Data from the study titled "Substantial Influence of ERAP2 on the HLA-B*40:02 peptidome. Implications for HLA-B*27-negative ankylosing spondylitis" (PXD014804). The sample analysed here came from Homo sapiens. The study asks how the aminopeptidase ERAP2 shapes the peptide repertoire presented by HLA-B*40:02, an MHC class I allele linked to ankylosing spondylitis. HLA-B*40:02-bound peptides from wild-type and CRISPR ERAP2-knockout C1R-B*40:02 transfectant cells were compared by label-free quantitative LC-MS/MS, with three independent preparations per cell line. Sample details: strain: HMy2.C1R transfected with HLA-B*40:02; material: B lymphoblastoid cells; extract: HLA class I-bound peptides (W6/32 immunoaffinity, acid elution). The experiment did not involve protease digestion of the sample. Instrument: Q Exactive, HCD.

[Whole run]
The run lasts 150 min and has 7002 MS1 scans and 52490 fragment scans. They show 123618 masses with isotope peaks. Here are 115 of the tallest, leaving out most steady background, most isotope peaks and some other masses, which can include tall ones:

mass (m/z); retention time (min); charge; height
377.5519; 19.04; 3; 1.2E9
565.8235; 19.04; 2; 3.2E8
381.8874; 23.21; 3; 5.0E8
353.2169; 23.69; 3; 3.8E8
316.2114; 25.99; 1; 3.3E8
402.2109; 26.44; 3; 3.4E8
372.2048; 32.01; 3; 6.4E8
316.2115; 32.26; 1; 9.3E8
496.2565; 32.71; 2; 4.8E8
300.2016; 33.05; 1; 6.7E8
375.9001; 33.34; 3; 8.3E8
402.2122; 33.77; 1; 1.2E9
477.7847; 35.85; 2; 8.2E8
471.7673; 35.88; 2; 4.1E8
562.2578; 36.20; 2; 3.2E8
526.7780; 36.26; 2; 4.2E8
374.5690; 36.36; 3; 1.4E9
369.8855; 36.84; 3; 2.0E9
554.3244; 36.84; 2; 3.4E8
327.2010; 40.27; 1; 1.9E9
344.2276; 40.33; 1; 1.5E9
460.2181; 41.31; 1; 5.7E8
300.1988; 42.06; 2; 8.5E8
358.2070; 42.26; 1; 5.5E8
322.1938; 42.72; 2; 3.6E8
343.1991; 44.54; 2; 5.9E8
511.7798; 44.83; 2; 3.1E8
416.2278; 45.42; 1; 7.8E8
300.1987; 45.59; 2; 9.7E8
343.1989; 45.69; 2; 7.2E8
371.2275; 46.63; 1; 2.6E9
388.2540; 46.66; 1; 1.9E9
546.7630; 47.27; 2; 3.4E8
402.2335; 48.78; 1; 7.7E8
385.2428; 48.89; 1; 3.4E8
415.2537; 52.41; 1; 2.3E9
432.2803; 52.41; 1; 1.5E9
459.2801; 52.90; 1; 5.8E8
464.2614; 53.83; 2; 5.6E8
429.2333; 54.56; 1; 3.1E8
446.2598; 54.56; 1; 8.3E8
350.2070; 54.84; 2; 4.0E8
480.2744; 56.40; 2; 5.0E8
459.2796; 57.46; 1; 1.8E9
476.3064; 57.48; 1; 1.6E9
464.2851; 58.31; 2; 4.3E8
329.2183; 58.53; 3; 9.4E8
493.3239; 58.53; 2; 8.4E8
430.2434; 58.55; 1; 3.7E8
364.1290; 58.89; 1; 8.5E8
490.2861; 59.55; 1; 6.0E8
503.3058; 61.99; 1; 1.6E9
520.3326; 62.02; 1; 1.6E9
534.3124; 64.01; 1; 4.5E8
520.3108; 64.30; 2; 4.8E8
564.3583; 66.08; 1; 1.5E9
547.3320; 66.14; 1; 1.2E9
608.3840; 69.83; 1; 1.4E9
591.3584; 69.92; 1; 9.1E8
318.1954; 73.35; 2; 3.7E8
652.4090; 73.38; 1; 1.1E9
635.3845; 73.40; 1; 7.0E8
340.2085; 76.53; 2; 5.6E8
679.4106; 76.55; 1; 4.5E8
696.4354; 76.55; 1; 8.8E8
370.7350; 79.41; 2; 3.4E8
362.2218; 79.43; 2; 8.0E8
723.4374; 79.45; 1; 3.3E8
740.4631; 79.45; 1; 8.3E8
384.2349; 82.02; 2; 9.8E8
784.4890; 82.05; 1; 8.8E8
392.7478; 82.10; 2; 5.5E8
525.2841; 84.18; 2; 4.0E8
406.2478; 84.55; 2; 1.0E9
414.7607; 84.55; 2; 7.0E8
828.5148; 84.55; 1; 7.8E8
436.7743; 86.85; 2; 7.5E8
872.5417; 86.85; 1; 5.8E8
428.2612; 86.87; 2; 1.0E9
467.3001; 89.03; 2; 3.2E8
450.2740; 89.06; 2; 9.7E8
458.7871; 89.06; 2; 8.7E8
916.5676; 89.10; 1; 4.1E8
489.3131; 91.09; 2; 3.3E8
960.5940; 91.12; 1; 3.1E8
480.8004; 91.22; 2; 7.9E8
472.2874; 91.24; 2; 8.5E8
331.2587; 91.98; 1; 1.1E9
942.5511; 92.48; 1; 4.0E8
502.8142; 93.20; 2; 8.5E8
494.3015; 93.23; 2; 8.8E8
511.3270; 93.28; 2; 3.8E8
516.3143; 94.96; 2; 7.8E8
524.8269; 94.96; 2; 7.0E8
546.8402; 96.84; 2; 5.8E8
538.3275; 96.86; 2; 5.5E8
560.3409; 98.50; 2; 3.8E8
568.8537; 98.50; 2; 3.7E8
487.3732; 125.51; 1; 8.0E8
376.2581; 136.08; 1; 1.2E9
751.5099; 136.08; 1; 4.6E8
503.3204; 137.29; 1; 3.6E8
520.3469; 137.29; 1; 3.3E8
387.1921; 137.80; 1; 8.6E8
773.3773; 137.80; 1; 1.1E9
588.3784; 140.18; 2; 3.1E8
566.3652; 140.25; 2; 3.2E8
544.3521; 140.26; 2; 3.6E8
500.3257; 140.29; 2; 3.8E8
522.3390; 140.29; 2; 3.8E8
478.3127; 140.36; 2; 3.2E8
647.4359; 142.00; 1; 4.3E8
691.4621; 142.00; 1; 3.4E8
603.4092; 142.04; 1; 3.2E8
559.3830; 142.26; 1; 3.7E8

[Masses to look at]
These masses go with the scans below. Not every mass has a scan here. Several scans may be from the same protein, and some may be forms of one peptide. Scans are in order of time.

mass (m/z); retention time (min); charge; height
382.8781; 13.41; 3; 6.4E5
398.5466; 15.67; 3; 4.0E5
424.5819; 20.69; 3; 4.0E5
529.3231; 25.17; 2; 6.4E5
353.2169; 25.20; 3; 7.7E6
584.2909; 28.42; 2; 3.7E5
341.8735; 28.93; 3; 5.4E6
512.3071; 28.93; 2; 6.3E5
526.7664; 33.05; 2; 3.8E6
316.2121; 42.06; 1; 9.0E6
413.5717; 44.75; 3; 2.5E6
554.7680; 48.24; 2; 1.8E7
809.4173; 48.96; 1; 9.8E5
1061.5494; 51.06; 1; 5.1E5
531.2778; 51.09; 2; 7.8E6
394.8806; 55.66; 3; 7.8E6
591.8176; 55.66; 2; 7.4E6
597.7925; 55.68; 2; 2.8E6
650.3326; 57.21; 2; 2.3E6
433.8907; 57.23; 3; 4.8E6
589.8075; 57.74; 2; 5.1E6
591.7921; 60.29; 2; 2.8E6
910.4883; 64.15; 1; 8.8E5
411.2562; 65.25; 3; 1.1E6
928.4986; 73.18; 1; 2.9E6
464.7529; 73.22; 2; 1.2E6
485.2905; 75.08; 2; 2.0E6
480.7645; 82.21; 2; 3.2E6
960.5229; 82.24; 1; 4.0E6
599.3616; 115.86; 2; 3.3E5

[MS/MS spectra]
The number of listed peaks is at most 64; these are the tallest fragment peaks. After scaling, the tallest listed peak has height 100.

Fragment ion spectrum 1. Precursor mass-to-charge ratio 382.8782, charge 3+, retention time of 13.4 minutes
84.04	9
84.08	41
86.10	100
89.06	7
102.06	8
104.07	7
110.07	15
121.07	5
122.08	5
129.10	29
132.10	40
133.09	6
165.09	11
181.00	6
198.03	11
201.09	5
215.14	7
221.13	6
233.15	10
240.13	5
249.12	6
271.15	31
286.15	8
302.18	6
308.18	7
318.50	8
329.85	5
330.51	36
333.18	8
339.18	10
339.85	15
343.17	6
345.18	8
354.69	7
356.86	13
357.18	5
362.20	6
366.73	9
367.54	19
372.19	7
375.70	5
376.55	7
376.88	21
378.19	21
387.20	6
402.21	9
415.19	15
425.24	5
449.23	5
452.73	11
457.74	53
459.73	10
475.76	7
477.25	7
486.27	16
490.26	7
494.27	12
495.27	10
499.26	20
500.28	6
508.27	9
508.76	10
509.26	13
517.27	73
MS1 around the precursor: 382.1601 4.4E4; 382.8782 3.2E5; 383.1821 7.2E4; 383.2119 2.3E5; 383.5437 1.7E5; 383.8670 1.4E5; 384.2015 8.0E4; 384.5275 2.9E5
Best match: REENRTKTL
Estimated probability: 0.95
Alternative assignments: none in contention
Peak assignments: [(132.10, "y1"), (233.15, "y2"), (366.73, "y6²⁺"), (286.15, "b2"), (415.19, "b3"), (343.17, "b5²⁺"), (457.74, "b7²⁺"), (508.27, "b8²⁺"), (215.14, "y2-H2O"), (449.23, "b7-NH3²⁺"), (499.26, "b8-H2O²⁺"), (387.20, "a3"), (376.88, "precursor-H2O³⁺"), (84.04, "Imm-E-H2O"), (84.08, "Imm-K-NH3"), (86.10, "Imm-L/I"), (102.06, "Imm-E")]

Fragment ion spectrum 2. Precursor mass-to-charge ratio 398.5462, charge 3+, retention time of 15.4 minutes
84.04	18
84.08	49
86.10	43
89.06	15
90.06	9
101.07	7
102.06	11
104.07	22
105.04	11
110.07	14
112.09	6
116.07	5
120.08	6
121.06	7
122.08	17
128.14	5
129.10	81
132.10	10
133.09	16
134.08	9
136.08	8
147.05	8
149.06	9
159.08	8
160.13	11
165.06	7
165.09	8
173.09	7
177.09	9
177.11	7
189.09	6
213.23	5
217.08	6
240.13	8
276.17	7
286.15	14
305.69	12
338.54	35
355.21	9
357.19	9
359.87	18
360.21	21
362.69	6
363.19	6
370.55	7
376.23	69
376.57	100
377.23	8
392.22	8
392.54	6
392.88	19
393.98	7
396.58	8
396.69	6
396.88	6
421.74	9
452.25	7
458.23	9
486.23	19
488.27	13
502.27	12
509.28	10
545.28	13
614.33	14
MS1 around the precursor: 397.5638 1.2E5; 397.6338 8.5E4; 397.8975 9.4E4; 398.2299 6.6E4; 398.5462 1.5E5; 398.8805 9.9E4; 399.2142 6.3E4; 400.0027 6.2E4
Best match: REAEKQFKSA
Estimated probability: 0.99
Alternative assignments: none in contention
Peak assignments: [(90.06, "y1"), (177.09, "y2"), (452.25, "y4"), (286.15, "b2"), (357.19, "b3"), (486.23, "b4"), (614.33, "b5"), (509.28, "b8²⁺"), (159.08, "y2-H2O"), (362.69, "b6-H2O²⁺"), (363.19, "b6-NH3²⁺"), (392.54, "precursor-H2O³⁺"), (392.88, "precursor-NH3³⁺"), (84.04, "Imm-E-H2O"), (84.08, "Imm-K-NH3"), (101.07, "Imm-Q"), (102.06, "Imm-E"), (112.09, "Imm-R-NH3"), (120.08, "Imm-F")]

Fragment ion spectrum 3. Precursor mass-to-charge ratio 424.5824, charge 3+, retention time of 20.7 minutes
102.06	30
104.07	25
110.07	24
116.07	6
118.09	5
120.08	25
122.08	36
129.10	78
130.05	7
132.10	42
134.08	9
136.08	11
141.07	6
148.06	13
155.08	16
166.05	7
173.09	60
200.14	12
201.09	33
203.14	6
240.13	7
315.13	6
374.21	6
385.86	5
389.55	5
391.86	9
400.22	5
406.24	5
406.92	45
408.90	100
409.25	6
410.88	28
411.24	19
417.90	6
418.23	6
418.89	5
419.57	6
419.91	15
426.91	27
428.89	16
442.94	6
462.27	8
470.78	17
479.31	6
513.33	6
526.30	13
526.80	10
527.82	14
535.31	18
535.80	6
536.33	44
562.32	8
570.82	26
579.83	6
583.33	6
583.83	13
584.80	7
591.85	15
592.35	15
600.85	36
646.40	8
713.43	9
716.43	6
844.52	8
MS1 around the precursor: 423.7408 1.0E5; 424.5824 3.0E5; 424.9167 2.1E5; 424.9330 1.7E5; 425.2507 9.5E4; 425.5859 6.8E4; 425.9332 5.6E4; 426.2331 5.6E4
Best match: AENIKKKQEAL
Estimated probability: 0.99
Alternative assignments: none in contention
Peak assignments: [(132.10, "y1"), (203.14, "y2"), (716.43, "y6"), (844.52, "y7"), (479.31, "y8²⁺"), (536.33, "y9²⁺"), (600.85, "y10²⁺"), (201.09, "b2"), (315.13, "b3"), (470.78, "b8²⁺"), (535.31, "b9²⁺"), (570.82, "b10²⁺"), (527.82, "y9-NH3²⁺"), (591.85, "y10-H2O²⁺"), (462.27, "b8-NH3²⁺"), (526.30, "b9-H2O²⁺"), (562.32, "b10-NH3²⁺"), (173.09, "a2"), (102.06, "Imm-E"), (592.35, "y10-H2O²⁺ M+1")]

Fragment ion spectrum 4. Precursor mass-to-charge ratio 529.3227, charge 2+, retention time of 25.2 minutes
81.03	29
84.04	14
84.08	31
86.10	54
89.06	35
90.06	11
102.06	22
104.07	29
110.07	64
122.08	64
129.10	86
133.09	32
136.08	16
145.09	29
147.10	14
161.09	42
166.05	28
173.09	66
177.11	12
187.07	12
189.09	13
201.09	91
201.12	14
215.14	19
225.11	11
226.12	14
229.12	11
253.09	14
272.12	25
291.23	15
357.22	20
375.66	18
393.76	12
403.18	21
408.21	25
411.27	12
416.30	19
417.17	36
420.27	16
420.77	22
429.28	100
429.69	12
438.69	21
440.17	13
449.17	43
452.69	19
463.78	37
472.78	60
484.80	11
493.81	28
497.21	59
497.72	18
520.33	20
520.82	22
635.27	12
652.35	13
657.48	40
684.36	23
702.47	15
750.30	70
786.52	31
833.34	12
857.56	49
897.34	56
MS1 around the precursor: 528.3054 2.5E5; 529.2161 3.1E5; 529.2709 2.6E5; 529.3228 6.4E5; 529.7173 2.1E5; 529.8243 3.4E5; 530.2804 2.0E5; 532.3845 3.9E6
Best match: AEAEKIRKI
Estimated probability: 0.99
Alternative assignments: none in contention
Peak assignments: [(416.30, "y3"), (657.48, "y5"), (786.52, "y6"), (393.76, "y6²⁺"), (857.56, "y7"), (429.28, "y7²⁺"), (493.81, "y8²⁺"), (201.09, "b2"), (272.12, "b3"), (463.78, "b8²⁺"), (420.27, "y7-H2O²⁺"), (420.77, "y7-NH3²⁺"), (484.80, "y8-H2O²⁺"), (173.09, "a2"), (84.04, "Imm-E-H2O"), (84.08, "Imm-K-NH3"), (86.10, "Imm-L/I"), (102.06, "Imm-E")]

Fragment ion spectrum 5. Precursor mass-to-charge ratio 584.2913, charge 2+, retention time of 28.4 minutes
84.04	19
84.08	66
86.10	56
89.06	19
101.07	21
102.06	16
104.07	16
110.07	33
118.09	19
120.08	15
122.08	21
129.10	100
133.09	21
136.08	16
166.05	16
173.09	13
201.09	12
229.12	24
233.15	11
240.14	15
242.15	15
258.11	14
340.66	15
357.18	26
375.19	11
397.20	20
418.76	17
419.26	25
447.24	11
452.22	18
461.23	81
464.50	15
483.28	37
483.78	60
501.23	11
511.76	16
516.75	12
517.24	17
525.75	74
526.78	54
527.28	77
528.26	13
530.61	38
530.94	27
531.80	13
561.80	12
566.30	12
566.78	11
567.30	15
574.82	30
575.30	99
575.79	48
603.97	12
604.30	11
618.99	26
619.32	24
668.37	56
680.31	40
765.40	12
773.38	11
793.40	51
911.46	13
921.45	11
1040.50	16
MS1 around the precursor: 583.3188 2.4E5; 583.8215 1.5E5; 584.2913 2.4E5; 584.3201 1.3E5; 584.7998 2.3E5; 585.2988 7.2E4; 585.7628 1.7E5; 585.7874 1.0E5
Best match: EERQHLQEV
Estimated probability: 0.80
Alternative assignments: ERQEHIQEV, 0.10
The fragments do not clearly separate these candidates.
Peak assignments, taking the likeliest candidate: [(118.09, "y1"), (375.19, "y3"), (680.31, "b5"), (340.66, "b5²⁺"), (793.40, "b6"), (397.20, "b6²⁺"), (921.45, "b7"), (461.23, "b7²⁺"), (525.75, "b8²⁺"), (229.12, "y2-H2O"), (357.18, "y3-H2O"), (452.22, "b7-H2O²⁺"), (516.75, "b8-H2O²⁺"), (517.24, "b8-NH3²⁺"), (102.06, "a1"), (765.40, "a6"), (84.04, "Imm-E-H2O"), (86.10, "Imm-L/I"), (101.07, "Imm-Q"), (110.07, "Imm-H")]

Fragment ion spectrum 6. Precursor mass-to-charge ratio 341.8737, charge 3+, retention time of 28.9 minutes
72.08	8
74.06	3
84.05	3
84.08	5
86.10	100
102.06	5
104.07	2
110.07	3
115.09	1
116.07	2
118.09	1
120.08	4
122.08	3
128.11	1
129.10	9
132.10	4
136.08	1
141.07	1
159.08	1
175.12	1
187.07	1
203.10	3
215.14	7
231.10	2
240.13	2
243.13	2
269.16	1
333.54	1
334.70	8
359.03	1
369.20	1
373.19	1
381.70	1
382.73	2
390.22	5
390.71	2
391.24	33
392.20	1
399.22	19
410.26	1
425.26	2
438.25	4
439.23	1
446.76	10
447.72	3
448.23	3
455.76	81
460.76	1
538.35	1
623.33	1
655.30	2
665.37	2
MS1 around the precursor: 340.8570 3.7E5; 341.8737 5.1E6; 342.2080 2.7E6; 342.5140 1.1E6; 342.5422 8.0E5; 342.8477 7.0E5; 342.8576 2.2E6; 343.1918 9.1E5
Best match: IESRIHRL
Estimated probability: 0.98
Alternative assignments: none in contention
Peak assignments: [(132.10, "y1"), (425.26, "y3"), (538.35, "y4"), (391.24, "y6²⁺"), (455.76, "y7²⁺"), (243.13, "b2"), (446.76, "b7²⁺"), (382.73, "y6-NH3²⁺"), (438.25, "b7-NH3²⁺"), (215.14, "a2"), (84.05, "Imm-E-H2O"), (86.10, "Imm-L/I"), (102.06, "Imm-E"), (110.07, "Imm-H")]

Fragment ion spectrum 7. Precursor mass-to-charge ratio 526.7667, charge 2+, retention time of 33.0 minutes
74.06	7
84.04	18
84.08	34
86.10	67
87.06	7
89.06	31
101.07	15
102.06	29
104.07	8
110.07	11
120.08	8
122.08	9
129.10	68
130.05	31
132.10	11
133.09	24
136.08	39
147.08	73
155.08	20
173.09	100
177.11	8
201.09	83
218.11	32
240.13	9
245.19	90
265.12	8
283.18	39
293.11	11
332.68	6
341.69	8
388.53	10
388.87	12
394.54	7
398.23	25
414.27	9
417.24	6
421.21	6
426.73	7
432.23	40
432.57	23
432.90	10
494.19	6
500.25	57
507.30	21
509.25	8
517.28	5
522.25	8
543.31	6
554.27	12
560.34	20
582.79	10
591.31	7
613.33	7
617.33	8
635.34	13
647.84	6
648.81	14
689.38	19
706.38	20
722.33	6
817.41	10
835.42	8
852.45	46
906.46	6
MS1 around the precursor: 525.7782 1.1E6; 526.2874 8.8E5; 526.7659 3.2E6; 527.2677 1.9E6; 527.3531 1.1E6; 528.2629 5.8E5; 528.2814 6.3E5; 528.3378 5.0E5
Best match: AEYEKTIAQ
Estimated probability: 0.99
Alternative assignments: none in contention
Peak assignments: [(147.08, "y1"), (218.11, "y2"), (560.34, "y5"), (689.38, "y6"), (852.45, "y7"), (426.73, "y7²⁺"), (201.09, "b2"), (722.33, "b6"), (835.42, "b7"), (906.46, "b8"), (130.05, "y1-NH3"), (543.31, "y5-NH3"), (817.41, "b7-H2O"), (173.09, "a2"), (265.12, "EY-CO internal"), (293.11, "EY internal"), (414.27, "KTIA internal"), (421.21, "YEK internal"), (522.25, "YEKT internal"), (74.06, "Imm-T"), (84.04, "Imm-E-H2O"), (84.08, "Imm-K-NH3"), (86.10, "Imm-L/I"), (101.07, "Imm-Q"), (102.06, "Imm-E"), (136.08, "Imm-Y")]

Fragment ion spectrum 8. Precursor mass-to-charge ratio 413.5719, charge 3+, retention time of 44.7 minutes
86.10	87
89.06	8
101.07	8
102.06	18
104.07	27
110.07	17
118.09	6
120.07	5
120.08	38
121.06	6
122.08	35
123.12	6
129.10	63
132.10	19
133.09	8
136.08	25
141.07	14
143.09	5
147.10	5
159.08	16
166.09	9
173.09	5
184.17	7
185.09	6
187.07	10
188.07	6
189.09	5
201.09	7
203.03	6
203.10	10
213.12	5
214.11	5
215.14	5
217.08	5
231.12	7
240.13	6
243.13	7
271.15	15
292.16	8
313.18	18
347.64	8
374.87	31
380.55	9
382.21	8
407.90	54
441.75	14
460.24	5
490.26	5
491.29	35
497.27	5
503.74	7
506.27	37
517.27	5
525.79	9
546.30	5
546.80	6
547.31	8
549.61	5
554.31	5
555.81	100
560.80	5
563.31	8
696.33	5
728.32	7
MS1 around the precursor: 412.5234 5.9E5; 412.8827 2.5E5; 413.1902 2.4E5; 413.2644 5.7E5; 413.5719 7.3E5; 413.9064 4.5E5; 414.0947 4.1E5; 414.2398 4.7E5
Best match: KEVTRAFM(ox)KI
Estimated probability: 0.90
Alternative assignments: none in contention
Peak assignments: [(132.10, "y1"), (554.31, "y4"), (313.18, "y5²⁺"), (441.75, "y7²⁺"), (491.29, "y8²⁺"), (555.81, "y9²⁺"), (490.26, "b8²⁺"), (546.80, "y9-H2O²⁺"), (240.13, "b2-H2O"), (121.06, "b2-NH3²⁺"), (407.90, "precursor-NH3³⁺"), (86.10, "Imm-L/I"), (102.06, "Imm-E"), (120.08, "Imm-F"), (547.31, "y9-H2O²⁺ M+1")]

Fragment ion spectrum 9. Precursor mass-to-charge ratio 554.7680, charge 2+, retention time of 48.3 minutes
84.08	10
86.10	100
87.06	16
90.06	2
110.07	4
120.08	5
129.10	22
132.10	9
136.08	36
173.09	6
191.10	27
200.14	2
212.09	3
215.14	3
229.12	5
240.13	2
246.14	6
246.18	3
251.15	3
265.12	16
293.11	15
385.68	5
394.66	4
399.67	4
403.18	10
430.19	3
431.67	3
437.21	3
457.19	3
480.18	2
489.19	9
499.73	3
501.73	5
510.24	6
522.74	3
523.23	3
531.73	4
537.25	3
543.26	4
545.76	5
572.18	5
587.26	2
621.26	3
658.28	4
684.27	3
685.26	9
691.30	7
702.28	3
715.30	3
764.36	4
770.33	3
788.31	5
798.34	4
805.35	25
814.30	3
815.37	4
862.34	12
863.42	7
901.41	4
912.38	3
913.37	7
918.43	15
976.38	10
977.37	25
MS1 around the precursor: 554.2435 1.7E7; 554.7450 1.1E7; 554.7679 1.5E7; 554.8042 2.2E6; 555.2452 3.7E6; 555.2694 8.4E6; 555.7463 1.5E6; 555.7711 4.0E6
Best match: KEGDFNNLTA
Estimated probability: 0.99
Alternative assignments: none in contention
Peak assignments: [(90.06, "y1"), (191.10, "y2"), (430.19, "b4"), (691.30, "b6"), (805.35, "b7"), (403.18, "b7²⁺"), (918.43, "b8"), (510.24, "b9²⁺"), (173.09, "y2-H2O"), (240.13, "b2-H2O"), (788.31, "b7-NH3"), (394.66, "b7-NH3²⁺"), (901.41, "b8-NH3"), (501.73, "b9-NH3²⁺"), (545.76, "precursor-H2O²⁺"), (215.14, "LT internal"), (84.08, "Imm-K-NH3"), (86.10, "Imm-L/I"), (87.06, "Imm-N"), (120.08, "Imm-F")]
Probable co-eluting peptide: YEIHDGM(ox)NL/2 at m/z 554.24, with y1 132.10, y2 246.14, b2 293.11, b4 543.26, b5 658.28, b6 715.30, y7 815.37, b7 862.34, b8 976.38

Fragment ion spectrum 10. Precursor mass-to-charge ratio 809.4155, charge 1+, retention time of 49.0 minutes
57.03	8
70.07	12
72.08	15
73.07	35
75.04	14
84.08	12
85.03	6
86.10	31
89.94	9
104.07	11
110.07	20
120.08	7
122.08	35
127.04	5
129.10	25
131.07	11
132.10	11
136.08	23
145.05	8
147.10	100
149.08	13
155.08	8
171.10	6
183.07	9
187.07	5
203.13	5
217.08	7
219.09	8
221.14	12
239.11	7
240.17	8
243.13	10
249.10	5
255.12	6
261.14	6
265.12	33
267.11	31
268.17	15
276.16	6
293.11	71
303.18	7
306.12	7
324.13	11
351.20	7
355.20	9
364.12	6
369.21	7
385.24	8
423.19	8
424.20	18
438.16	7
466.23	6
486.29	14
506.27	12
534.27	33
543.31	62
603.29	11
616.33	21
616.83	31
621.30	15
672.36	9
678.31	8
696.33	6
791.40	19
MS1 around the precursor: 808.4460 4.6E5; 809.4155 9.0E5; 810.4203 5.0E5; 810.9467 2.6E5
Best match: HEGPISGL
Estimated probability: 0.99
Alternative assignments: none in contention
Peak assignments: [(132.10, "y1"), (276.16, "y3"), (486.29, "y5"), (543.31, "y6"), (672.36, "y7"), (267.11, "b2"), (324.13, "b3"), (534.27, "b5"), (621.30, "b6"), (678.31, "b7"), (603.29, "b6-H2O"), (239.11, "a2"), (506.27, "a5"), (791.40, "precursor-H2O"), (268.17, "GPI internal"), (355.20, "GPIS internal"), (70.07, "Imm-P"), (86.10, "Imm-L/I"), (110.07, "Imm-H")]

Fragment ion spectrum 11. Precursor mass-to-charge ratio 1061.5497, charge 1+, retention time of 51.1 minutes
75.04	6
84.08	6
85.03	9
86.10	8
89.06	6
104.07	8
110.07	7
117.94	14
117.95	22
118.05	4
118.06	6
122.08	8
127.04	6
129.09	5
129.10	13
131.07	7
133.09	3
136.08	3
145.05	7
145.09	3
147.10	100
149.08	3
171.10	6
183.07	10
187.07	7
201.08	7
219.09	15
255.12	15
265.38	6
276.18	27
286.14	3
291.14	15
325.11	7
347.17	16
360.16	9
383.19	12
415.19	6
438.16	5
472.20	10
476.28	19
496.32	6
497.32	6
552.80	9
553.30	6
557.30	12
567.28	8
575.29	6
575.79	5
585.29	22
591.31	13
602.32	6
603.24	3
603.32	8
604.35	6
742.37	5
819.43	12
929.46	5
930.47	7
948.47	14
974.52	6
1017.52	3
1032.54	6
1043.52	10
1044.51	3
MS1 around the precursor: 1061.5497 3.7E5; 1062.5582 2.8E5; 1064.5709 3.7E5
Best match: LEVEDRTSL
Estimated probability: 0.90
Alternative assignments: none in contention
Peak assignments: [(476.28, "y4"), (591.31, "y5"), (819.43, "y7"), (948.47, "y8"), (742.37, "b6"), (86.10, "Imm-L/I")]

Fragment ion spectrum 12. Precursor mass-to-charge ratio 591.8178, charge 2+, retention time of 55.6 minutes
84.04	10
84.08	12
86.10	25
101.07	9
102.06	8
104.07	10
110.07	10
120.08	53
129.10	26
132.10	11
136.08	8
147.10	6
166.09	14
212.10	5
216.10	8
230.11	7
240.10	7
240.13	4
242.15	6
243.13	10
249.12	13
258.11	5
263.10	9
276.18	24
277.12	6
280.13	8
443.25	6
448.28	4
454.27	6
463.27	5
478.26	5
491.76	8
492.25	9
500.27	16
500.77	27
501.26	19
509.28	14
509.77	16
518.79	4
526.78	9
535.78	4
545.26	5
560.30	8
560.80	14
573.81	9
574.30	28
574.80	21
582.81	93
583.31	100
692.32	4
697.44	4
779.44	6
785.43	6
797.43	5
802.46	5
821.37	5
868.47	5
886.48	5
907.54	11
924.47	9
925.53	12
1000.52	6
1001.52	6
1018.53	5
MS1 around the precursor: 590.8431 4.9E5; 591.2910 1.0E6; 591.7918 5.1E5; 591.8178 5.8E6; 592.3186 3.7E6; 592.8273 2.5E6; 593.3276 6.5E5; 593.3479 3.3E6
Best match: QEKRIFTNF
Estimated probability: 0.99
Alternative assignments: none in contention
Peak assignments: [(166.09, "y1"), (280.13, "y2"), (797.43, "y6"), (925.53, "y7"), (463.27, "y7²⁺"), (258.11, "b2"), (802.46, "b6"), (509.28, "b8²⁺"), (263.10, "y2-NH3"), (518.79, "y8-H2O²⁺"), (240.10, "b2-H2O"), (785.43, "b6-NH3"), (886.48, "b7-NH3"), (443.25, "b7-H2O²⁺"), (1000.52, "b8-NH3"), (500.27, "b8-H2O²⁺"), (500.77, "b8-NH3²⁺"), (101.07, "a1"), (230.11, "a2"), (582.81, "precursor-H2O²⁺"), (583.31, "precursor-NH3²⁺"), (216.10, "TN internal"), (249.12, "FT internal"), (84.04, "Imm-E-H2O"), (84.08, "Imm-K-NH3"), (86.10, "Imm-L/I"), (102.06, "Imm-E"), (120.08, "Imm-F")]

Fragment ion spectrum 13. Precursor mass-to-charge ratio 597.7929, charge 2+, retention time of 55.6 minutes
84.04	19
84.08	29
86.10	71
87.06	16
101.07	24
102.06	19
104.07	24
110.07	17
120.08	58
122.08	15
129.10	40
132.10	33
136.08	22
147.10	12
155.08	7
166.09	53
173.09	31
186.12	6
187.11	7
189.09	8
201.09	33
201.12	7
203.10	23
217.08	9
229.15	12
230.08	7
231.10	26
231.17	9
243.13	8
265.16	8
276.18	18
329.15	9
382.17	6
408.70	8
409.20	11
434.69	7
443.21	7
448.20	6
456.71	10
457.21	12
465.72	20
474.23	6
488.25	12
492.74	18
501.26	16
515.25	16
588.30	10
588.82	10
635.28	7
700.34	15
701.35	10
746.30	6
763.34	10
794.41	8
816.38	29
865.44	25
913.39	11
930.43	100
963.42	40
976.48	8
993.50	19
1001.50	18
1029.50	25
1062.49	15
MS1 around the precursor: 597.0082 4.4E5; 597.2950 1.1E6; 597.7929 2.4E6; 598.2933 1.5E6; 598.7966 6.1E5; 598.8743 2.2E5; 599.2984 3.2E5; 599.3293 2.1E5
Best match: TESRLNDNVF
Estimated probability: 0.99
Alternative assignments: none in contention
Peak assignments: [(166.09, "y1"), (265.16, "y2"), (231.10, "b2"), (474.23, "b4"), (701.35, "b6"), (816.38, "b7"), (408.70, "b7²⁺"), (930.43, "b8"), (465.72, "b8²⁺"), (1029.50, "b9"), (515.25, "b9²⁺"), (457.21, "b4-NH3"), (456.71, "b8-H2O²⁺"), (203.10, "a2"), (1001.50, "a9"), (189.09, "ES-CO internal"), (217.08, "ES internal"), (230.08, "ND internal"), (329.15, "DNV internal"), (84.04, "Imm-E-H2O"), (86.10, "Imm-L/I"), (87.06, "Imm-N"), (102.06, "Imm-E"), (120.08, "Imm-F")]

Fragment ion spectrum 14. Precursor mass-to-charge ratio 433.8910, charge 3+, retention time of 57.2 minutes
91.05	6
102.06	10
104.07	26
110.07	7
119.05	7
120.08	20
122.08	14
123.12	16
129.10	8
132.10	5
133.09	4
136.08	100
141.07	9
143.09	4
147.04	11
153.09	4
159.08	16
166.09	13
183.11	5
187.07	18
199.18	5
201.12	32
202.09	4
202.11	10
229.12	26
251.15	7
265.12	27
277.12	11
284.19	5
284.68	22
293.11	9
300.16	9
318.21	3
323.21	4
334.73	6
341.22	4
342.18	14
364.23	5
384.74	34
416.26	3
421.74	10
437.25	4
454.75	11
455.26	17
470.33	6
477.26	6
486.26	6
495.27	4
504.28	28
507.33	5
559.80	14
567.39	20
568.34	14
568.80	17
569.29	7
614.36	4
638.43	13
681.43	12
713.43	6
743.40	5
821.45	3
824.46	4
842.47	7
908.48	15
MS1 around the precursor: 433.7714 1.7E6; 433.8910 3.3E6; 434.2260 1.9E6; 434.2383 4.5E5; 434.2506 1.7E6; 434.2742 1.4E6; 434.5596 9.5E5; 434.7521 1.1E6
Best match: YEVSLREKEF
Estimated probability: 0.99
Alternative assignments: none in contention
Peak assignments: [(166.09, "y1"), (821.45, "y6"), (908.48, "y7"), (454.75, "y7²⁺"), (504.28, "y8²⁺"), (568.80, "y9²⁺"), (293.11, "b2"), (277.12, "y2-H2O"), (495.27, "y8-H2O²⁺"), (559.80, "y9-H2O²⁺"), (265.12, "a2"), (102.06, "Imm-E"), (120.08, "Imm-F"), (136.08, "Imm-Y")]

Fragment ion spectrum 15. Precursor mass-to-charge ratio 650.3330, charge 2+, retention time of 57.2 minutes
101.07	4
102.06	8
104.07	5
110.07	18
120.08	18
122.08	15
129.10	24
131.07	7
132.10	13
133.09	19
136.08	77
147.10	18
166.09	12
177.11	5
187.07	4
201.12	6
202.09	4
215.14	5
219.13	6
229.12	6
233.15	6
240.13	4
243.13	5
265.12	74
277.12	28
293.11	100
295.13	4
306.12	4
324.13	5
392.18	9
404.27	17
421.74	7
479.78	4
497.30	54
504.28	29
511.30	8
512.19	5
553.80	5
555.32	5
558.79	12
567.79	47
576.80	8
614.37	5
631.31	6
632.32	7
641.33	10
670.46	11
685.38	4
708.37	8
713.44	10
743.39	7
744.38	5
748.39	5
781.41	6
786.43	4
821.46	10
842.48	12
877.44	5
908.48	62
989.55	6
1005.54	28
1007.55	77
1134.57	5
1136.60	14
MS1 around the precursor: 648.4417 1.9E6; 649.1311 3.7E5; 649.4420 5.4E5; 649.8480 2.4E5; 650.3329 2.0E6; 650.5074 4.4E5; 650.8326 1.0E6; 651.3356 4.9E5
The same neutral mass as scan 14, in a different charge state and at about the same time. Recurring here: that scan's b2, y1, y6, y7 and y8²⁺.
Best match: YEVSLREKEF
Estimated probability: 0.99
Alternative assignments: none in contention
Peak assignments: [(166.09, "y1"), (295.13, "y2"), (708.37, "y5"), (821.46, "y6"), (908.48, "y7"), (1007.55, "y8"), (504.28, "y8²⁺"), (1136.60, "y9"), (293.11, "b2"), (392.18, "b3"), (748.39, "b6"), (877.44, "b7"), (1005.54, "b8"), (1134.57, "b9"), (567.79, "b9²⁺"), (277.12, "y2-H2O"), (989.55, "y8-H2O"), (558.79, "b9-H2O²⁺"), (265.12, "a2"), (641.33, "precursor-H2O²⁺"), (201.12, "SL internal"), (229.12, "EV internal"), (102.06, "Imm-E"), (120.08, "Imm-F"), (136.08, "Imm-Y")]

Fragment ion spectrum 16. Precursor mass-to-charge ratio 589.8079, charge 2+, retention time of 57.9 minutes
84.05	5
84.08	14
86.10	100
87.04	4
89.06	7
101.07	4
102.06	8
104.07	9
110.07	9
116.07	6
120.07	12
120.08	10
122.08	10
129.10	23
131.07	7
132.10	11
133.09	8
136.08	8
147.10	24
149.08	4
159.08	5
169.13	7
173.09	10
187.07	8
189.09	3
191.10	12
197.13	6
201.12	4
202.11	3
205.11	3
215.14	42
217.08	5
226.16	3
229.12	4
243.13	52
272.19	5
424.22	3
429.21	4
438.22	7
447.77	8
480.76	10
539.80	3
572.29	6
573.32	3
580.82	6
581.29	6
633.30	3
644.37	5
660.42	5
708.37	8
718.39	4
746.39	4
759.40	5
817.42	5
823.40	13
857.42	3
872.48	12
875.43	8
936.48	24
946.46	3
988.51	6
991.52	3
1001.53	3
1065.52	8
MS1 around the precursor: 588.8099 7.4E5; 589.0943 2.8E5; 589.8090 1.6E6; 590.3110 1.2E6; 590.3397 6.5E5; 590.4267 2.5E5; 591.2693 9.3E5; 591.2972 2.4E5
Best match: IELDM(ox)RTIAT
Estimated probability: 0.99
Alternative assignments: none in contention
Peak assignments: [(120.07, "y1"), (191.10, "y2"), (708.37, "y6"), (823.40, "y7"), (936.48, "y8"), (1065.52, "y9"), (243.13, "b2"), (875.43, "b7"), (438.22, "b7²⁺"), (988.51, "b8"), (102.06, "y1-H2O"), (173.09, "y2-H2O"), (644.37, "y6-CH4SO"), (759.40, "y7-CH4SO"), (872.48, "y8-CH4SO"), (1001.53, "y9-CH4SO"), (857.42, "b7-H2O"), (429.21, "b7-H2O²⁺"), (215.14, "a2"), (581.29, "precursor-NH3²⁺"), (201.12, "LD-CO internal"), (229.12, "LD internal"), (84.05, "Imm-E-H2O"), (86.10, "Imm-L/I")]

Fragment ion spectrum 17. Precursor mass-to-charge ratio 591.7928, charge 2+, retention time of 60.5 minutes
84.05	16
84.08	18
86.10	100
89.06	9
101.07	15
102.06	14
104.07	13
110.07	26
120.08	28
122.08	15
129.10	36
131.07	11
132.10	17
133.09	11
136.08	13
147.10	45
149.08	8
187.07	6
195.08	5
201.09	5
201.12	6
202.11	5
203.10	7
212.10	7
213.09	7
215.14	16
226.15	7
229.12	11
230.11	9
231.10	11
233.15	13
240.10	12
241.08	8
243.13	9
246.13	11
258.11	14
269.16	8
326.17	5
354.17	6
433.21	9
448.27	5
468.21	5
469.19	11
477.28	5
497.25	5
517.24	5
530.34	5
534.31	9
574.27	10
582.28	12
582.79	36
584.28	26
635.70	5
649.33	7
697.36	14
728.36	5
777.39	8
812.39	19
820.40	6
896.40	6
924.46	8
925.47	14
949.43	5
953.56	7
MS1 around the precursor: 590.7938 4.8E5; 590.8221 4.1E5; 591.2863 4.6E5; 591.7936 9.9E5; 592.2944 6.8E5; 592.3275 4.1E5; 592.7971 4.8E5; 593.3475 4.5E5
Best match: QELDLSNNHL
Estimated probability: 0.99
Alternative assignments: none in contention
Peak assignments: [(132.10, "y1"), (269.16, "y2"), (497.25, "y4"), (584.28, "y5"), (697.36, "y6"), (812.39, "y7"), (925.47, "y8"), (258.11, "b2"), (240.10, "b2-H2O"), (241.08, "b2-NH3"), (354.17, "b3-NH3"), (468.21, "b4-H2O"), (469.19, "b4-NH3"), (582.28, "b5-NH3"), (896.40, "b8-H2O"), (517.24, "b9-H2O²⁺"), (101.07, "a1"), (230.11, "a2"), (582.79, "precursor-H2O²⁺"), (201.12, "LS internal"), (215.14, "EL-CO internal"), (229.12, "LD internal"), (243.13, "EL internal"), (84.05, "Imm-E-H2O"), (86.10, "Imm-L/I"), (102.06, "Imm-E"), (110.07, "Imm-H")]

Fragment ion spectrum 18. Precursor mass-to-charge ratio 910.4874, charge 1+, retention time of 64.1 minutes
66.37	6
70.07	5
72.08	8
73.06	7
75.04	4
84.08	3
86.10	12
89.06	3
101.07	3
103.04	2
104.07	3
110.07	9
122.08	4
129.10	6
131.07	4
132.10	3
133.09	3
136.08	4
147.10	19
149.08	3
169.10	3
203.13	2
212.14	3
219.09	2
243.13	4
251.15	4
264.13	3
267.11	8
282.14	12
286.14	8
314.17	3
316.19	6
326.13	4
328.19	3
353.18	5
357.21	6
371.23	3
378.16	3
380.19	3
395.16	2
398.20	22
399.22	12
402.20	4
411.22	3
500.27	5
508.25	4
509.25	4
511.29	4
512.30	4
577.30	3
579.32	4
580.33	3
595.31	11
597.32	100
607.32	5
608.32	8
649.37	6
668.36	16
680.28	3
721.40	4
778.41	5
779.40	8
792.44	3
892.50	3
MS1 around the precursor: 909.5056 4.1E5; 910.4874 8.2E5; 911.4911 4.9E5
Best match: LEAPPSPSL
Estimated probability: 0.99
Alternative assignments: none in contention
Peak assignments: [(132.10, "y1"), (316.19, "y3"), (500.27, "y5"), (597.32, "y6"), (668.36, "y7"), (243.13, "b2"), (314.17, "b3"), (411.22, "b4"), (595.31, "b6"), (579.32, "y6-H2O"), (577.30, "b6-H2O"), (169.10, "AP internal"), (264.13, "PPS-H2O internal"), (282.14, "PPS internal"), (353.18, "APPS internal"), (70.07, "Imm-P"), (86.10, "Imm-L/I")]

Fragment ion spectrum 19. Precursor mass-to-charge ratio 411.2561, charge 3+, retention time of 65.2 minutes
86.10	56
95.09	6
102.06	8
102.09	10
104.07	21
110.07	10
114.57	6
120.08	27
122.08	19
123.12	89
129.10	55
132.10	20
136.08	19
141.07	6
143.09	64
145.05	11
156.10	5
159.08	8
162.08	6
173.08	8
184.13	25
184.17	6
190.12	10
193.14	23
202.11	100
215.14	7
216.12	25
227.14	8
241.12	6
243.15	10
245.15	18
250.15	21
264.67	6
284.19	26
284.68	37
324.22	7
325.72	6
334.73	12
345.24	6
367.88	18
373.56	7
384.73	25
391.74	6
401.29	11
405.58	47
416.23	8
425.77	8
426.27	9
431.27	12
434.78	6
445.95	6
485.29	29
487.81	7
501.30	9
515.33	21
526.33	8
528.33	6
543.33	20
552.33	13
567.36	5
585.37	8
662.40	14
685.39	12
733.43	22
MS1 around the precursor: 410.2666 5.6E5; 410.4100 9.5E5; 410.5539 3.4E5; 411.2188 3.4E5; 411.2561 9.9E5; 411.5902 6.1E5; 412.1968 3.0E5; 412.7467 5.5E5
Best match: KELKAFNIRL
Estimated probability: 0.99
Alternative assignments: none in contention
Peak assignments: [(132.10, "y1"), (401.29, "y3"), (515.33, "y4"), (662.40, "y5"), (733.43, "y6"), (431.27, "y7²⁺"), (487.81, "y8²⁺"), (552.33, "y9²⁺"), (543.33, "y9-H2O²⁺"), (241.12, "b2-NH3"), (405.58, "precursor-NH3³⁺"), (86.10, "Imm-L/I"), (102.06, "Imm-E"), (120.08, "Imm-F")]

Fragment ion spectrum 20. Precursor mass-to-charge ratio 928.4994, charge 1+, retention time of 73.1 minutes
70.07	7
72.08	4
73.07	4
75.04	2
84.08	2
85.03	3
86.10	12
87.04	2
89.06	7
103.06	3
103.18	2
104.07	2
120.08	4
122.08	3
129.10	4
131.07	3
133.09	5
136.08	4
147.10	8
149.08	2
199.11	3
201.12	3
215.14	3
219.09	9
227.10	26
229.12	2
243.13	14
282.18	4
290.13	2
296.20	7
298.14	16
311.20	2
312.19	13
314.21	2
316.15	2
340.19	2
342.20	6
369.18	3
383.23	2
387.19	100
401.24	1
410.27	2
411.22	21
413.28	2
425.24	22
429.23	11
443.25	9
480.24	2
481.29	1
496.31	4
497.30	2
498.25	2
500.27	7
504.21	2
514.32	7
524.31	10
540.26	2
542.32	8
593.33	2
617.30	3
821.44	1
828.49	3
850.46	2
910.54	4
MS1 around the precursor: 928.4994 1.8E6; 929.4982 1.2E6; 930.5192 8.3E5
Best match: IEVSLPEAA
Estimated probability: 0.99
Alternative assignments: none in contention
Peak assignments: [(290.13, "y3"), (387.19, "y4"), (500.27, "y5"), (243.13, "b2"), (342.20, "b3"), (429.23, "b4"), (542.32, "b5"), (369.18, "y4-H2O"), (411.22, "b4-H2O"), (524.31, "b5-H2O"), (821.44, "b8-H2O"), (215.14, "a2"), (314.21, "a3"), (401.24, "a4"), (514.32, "a5"), (199.11, "PE-CO internal"), (201.12, "SL internal"), (227.10, "PE internal"), (229.12, "EV internal"), (298.14, "PEA internal"), (316.15, "EVS internal"), (340.19, "LPE internal"), (70.07, "Imm-P"), (72.08, "Imm-V"), (86.10, "Imm-L/I")]

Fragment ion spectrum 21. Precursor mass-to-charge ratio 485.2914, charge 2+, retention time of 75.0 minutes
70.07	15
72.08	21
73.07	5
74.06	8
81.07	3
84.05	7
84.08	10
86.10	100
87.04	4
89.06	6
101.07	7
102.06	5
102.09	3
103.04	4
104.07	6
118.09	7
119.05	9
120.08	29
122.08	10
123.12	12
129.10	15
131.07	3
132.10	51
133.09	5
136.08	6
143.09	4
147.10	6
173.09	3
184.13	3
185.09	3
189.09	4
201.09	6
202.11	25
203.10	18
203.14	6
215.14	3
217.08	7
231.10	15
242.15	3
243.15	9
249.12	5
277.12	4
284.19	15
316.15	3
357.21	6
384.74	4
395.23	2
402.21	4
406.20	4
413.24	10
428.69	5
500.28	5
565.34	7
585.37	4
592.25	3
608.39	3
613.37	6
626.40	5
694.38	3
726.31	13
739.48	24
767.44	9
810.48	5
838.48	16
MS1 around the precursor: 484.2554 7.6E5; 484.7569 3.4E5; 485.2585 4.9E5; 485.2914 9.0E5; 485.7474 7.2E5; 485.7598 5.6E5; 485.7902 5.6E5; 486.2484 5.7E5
Best match: TEIRLPGAL
Estimated probability: 0.99
Alternative assignments: none in contention
Peak assignments: [(132.10, "y1"), (203.14, "y2"), (357.21, "y4"), (626.40, "y6"), (739.48, "y7"), (231.10, "b2"), (500.28, "b4"), (613.37, "b5"), (767.44, "b7"), (838.48, "b8"), (242.15, "y3-H2O"), (74.06, "a1"), (203.10, "a2"), (585.37, "a5"), (810.48, "a8"), (70.07, "Imm-P"), (84.05, "Imm-E-H2O"), (86.10, "Imm-L/I"), (102.06, "Imm-E")]

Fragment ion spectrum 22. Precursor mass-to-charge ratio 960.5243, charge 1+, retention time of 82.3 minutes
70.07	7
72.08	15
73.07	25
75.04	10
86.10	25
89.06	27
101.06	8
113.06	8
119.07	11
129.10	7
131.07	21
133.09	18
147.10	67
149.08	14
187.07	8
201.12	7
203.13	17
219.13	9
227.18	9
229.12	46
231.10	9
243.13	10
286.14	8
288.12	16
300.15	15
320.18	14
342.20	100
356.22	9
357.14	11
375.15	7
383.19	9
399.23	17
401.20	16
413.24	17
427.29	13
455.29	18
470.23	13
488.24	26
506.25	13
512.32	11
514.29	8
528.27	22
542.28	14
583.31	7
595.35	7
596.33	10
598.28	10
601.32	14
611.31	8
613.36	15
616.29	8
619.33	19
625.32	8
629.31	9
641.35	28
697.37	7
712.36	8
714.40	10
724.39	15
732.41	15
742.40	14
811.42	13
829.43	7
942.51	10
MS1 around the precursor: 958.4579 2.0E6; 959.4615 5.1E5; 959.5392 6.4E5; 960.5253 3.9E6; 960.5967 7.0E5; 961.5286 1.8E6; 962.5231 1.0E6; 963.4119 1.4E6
Best match: VELLGETSI
Estimated probability: 0.99
Alternative assignments: none in contention
Peak assignments: [(219.13, "y2"), (320.18, "y3"), (506.25, "y5"), (619.33, "y6"), (732.41, "y7"), (229.12, "b2"), (342.20, "b3"), (455.29, "b4"), (641.35, "b6"), (742.40, "b7"), (829.43, "b8"), (488.24, "y5-H2O"), (601.32, "y6-H2O"), (714.40, "y7-H2O"), (724.39, "b7-H2O"), (811.42, "b8-H2O"), (201.12, "a2"), (427.29, "a4"), (613.36, "a6"), (942.51, "precursor-H2O"), (187.07, "GE internal"), (227.18, "LL internal"), (231.10, "ET internal"), (243.13, "EL internal"), (288.12, "GET internal"), (300.15, "LGE internal"), (356.22, "ELL internal"), (375.15, "GETS internal"), (401.20, "LGET internal"), (413.24, "ELLG internal"), (72.08, "Imm-V"), (86.10, "Imm-L/I")]

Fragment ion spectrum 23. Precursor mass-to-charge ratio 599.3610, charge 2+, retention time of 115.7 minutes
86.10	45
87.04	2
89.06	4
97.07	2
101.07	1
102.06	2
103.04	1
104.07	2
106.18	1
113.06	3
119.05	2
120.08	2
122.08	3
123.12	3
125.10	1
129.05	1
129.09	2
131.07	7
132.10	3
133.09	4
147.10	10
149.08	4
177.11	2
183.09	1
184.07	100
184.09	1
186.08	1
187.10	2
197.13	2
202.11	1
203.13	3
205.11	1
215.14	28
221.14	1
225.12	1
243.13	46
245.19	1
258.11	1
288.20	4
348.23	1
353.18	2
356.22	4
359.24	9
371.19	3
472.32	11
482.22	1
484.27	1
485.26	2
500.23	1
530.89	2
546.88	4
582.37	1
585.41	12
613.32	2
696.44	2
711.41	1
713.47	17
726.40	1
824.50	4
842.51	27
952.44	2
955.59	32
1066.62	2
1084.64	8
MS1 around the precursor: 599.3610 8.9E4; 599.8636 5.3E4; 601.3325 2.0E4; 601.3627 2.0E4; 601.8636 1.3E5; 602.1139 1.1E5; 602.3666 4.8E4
Best match: IEIEQLLARL
Estimated probability: 0.99
Alternative assignments: none in contention
Peak assignments: [(132.10, "y1"), (288.20, "y2"), (359.24, "y3"), (472.32, "y4"), (585.41, "y5"), (713.47, "y6"), (842.51, "y7"), (955.59, "y8"), (1084.64, "y9"), (243.13, "b2"), (356.22, "b3"), (485.26, "b4"), (613.32, "b5"), (726.40, "b6"), (1066.62, "b9"), (696.44, "y6-NH3"), (824.50, "y7-H2O"), (225.12, "b2-H2O"), (215.14, "a2"), (258.11, "EQ internal"), (353.18, "IEQ-H2O internal"), (371.19, "IEQ internal"), (500.23, "EIEQ internal"), (86.10, "Imm-L/I"), (101.07, "Imm-Q"), (102.06, "Imm-E")]

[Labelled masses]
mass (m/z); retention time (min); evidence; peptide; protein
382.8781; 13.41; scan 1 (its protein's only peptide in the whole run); REENRTKTL; CTTNBP2NL (rests on one peptide)
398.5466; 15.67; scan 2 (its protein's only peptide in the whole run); REAEKQFKSA; TTC8 (rests on one peptide)
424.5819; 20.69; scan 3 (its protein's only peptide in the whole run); AENIKKKQEAL; SPTAN1 (rests on one peptide)
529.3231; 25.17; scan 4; AEAEKIRKI; FLOT2
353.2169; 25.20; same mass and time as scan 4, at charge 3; AEAEKIRKI; FLOT2
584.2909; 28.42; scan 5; EERQHLQEV (uncertain); DDB1, if the peptide is right
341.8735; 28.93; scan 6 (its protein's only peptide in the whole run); IESRIHRL; RPS13 (rests on one peptide)
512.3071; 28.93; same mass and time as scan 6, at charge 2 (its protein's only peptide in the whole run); IESRIHRL; RPS13 (rests on one peptide)
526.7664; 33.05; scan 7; AEYEKTIAQ; TACC1 (or a close relative)
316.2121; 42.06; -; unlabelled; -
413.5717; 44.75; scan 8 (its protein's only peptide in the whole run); KEVTRAFM(ox)KI; OR2M2 (or a close relative) (rests on one peptide)
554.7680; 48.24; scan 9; KEGDFNNLTA; PWP2
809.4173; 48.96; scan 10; HEGPISGL; PWP2
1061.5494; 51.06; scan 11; LEVEDRTSL; SKA3
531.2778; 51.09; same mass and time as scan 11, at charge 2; LEVEDRTSL; SKA3
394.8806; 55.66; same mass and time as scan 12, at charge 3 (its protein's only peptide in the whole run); QEKRIFTNF; PITPNB (rests on one peptide)
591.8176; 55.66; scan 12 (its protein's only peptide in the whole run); QEKRIFTNF; PITPNB (rests on one peptide)
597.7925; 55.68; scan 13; TESRLNDNVF; SKA3
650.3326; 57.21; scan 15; YEVSLREKEF; DDB1
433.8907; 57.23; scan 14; YEVSLREKEF; DDB1
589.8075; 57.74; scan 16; IELDM(ox)RTIAT; BLOC1S1
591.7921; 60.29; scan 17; QELDLSNNHL; LRWD1
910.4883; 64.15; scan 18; LEAPPSPSL; CARMIL2
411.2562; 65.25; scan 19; KELKAFNIRL; DDB1
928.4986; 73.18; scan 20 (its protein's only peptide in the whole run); IEVSLPEAA; TCAF1 (rests on one peptide)
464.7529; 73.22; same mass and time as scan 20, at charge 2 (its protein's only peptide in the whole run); IEVSLPEAA; TCAF1 (rests on one peptide)
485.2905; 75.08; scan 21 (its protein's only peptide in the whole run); TEIRLPGAL; PROB1 (rests on one peptide)
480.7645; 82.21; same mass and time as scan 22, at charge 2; VELLGETSI; DDB1
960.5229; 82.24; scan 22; VELLGETSI; DDB1
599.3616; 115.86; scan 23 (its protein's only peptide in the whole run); IEIEQLLARL; GOSR1 (rests on one peptide)

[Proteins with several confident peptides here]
- Scans 9 and 10: 2 peptides of Periodic tryptophan protein 2 homolog (PWP2, Q15269). These scans cover residues 284-293 and 500-507 of its 919 residues.
- Scans 11 and 13: 2 peptides of Spindle and kinetochore-associated protein 3 (SKA3, Q8IX90). These scans cover residues 254-263 and 322-330 of its 412 residues.
- Scans 14, 15, 19 and 22: 3 peptides of DNA damage-binding protein 1 (DDB1, Q16531). These scans cover residues 150-159, 193-202 and 302-310 of its 1140 residues. Scan 5 may belong here too.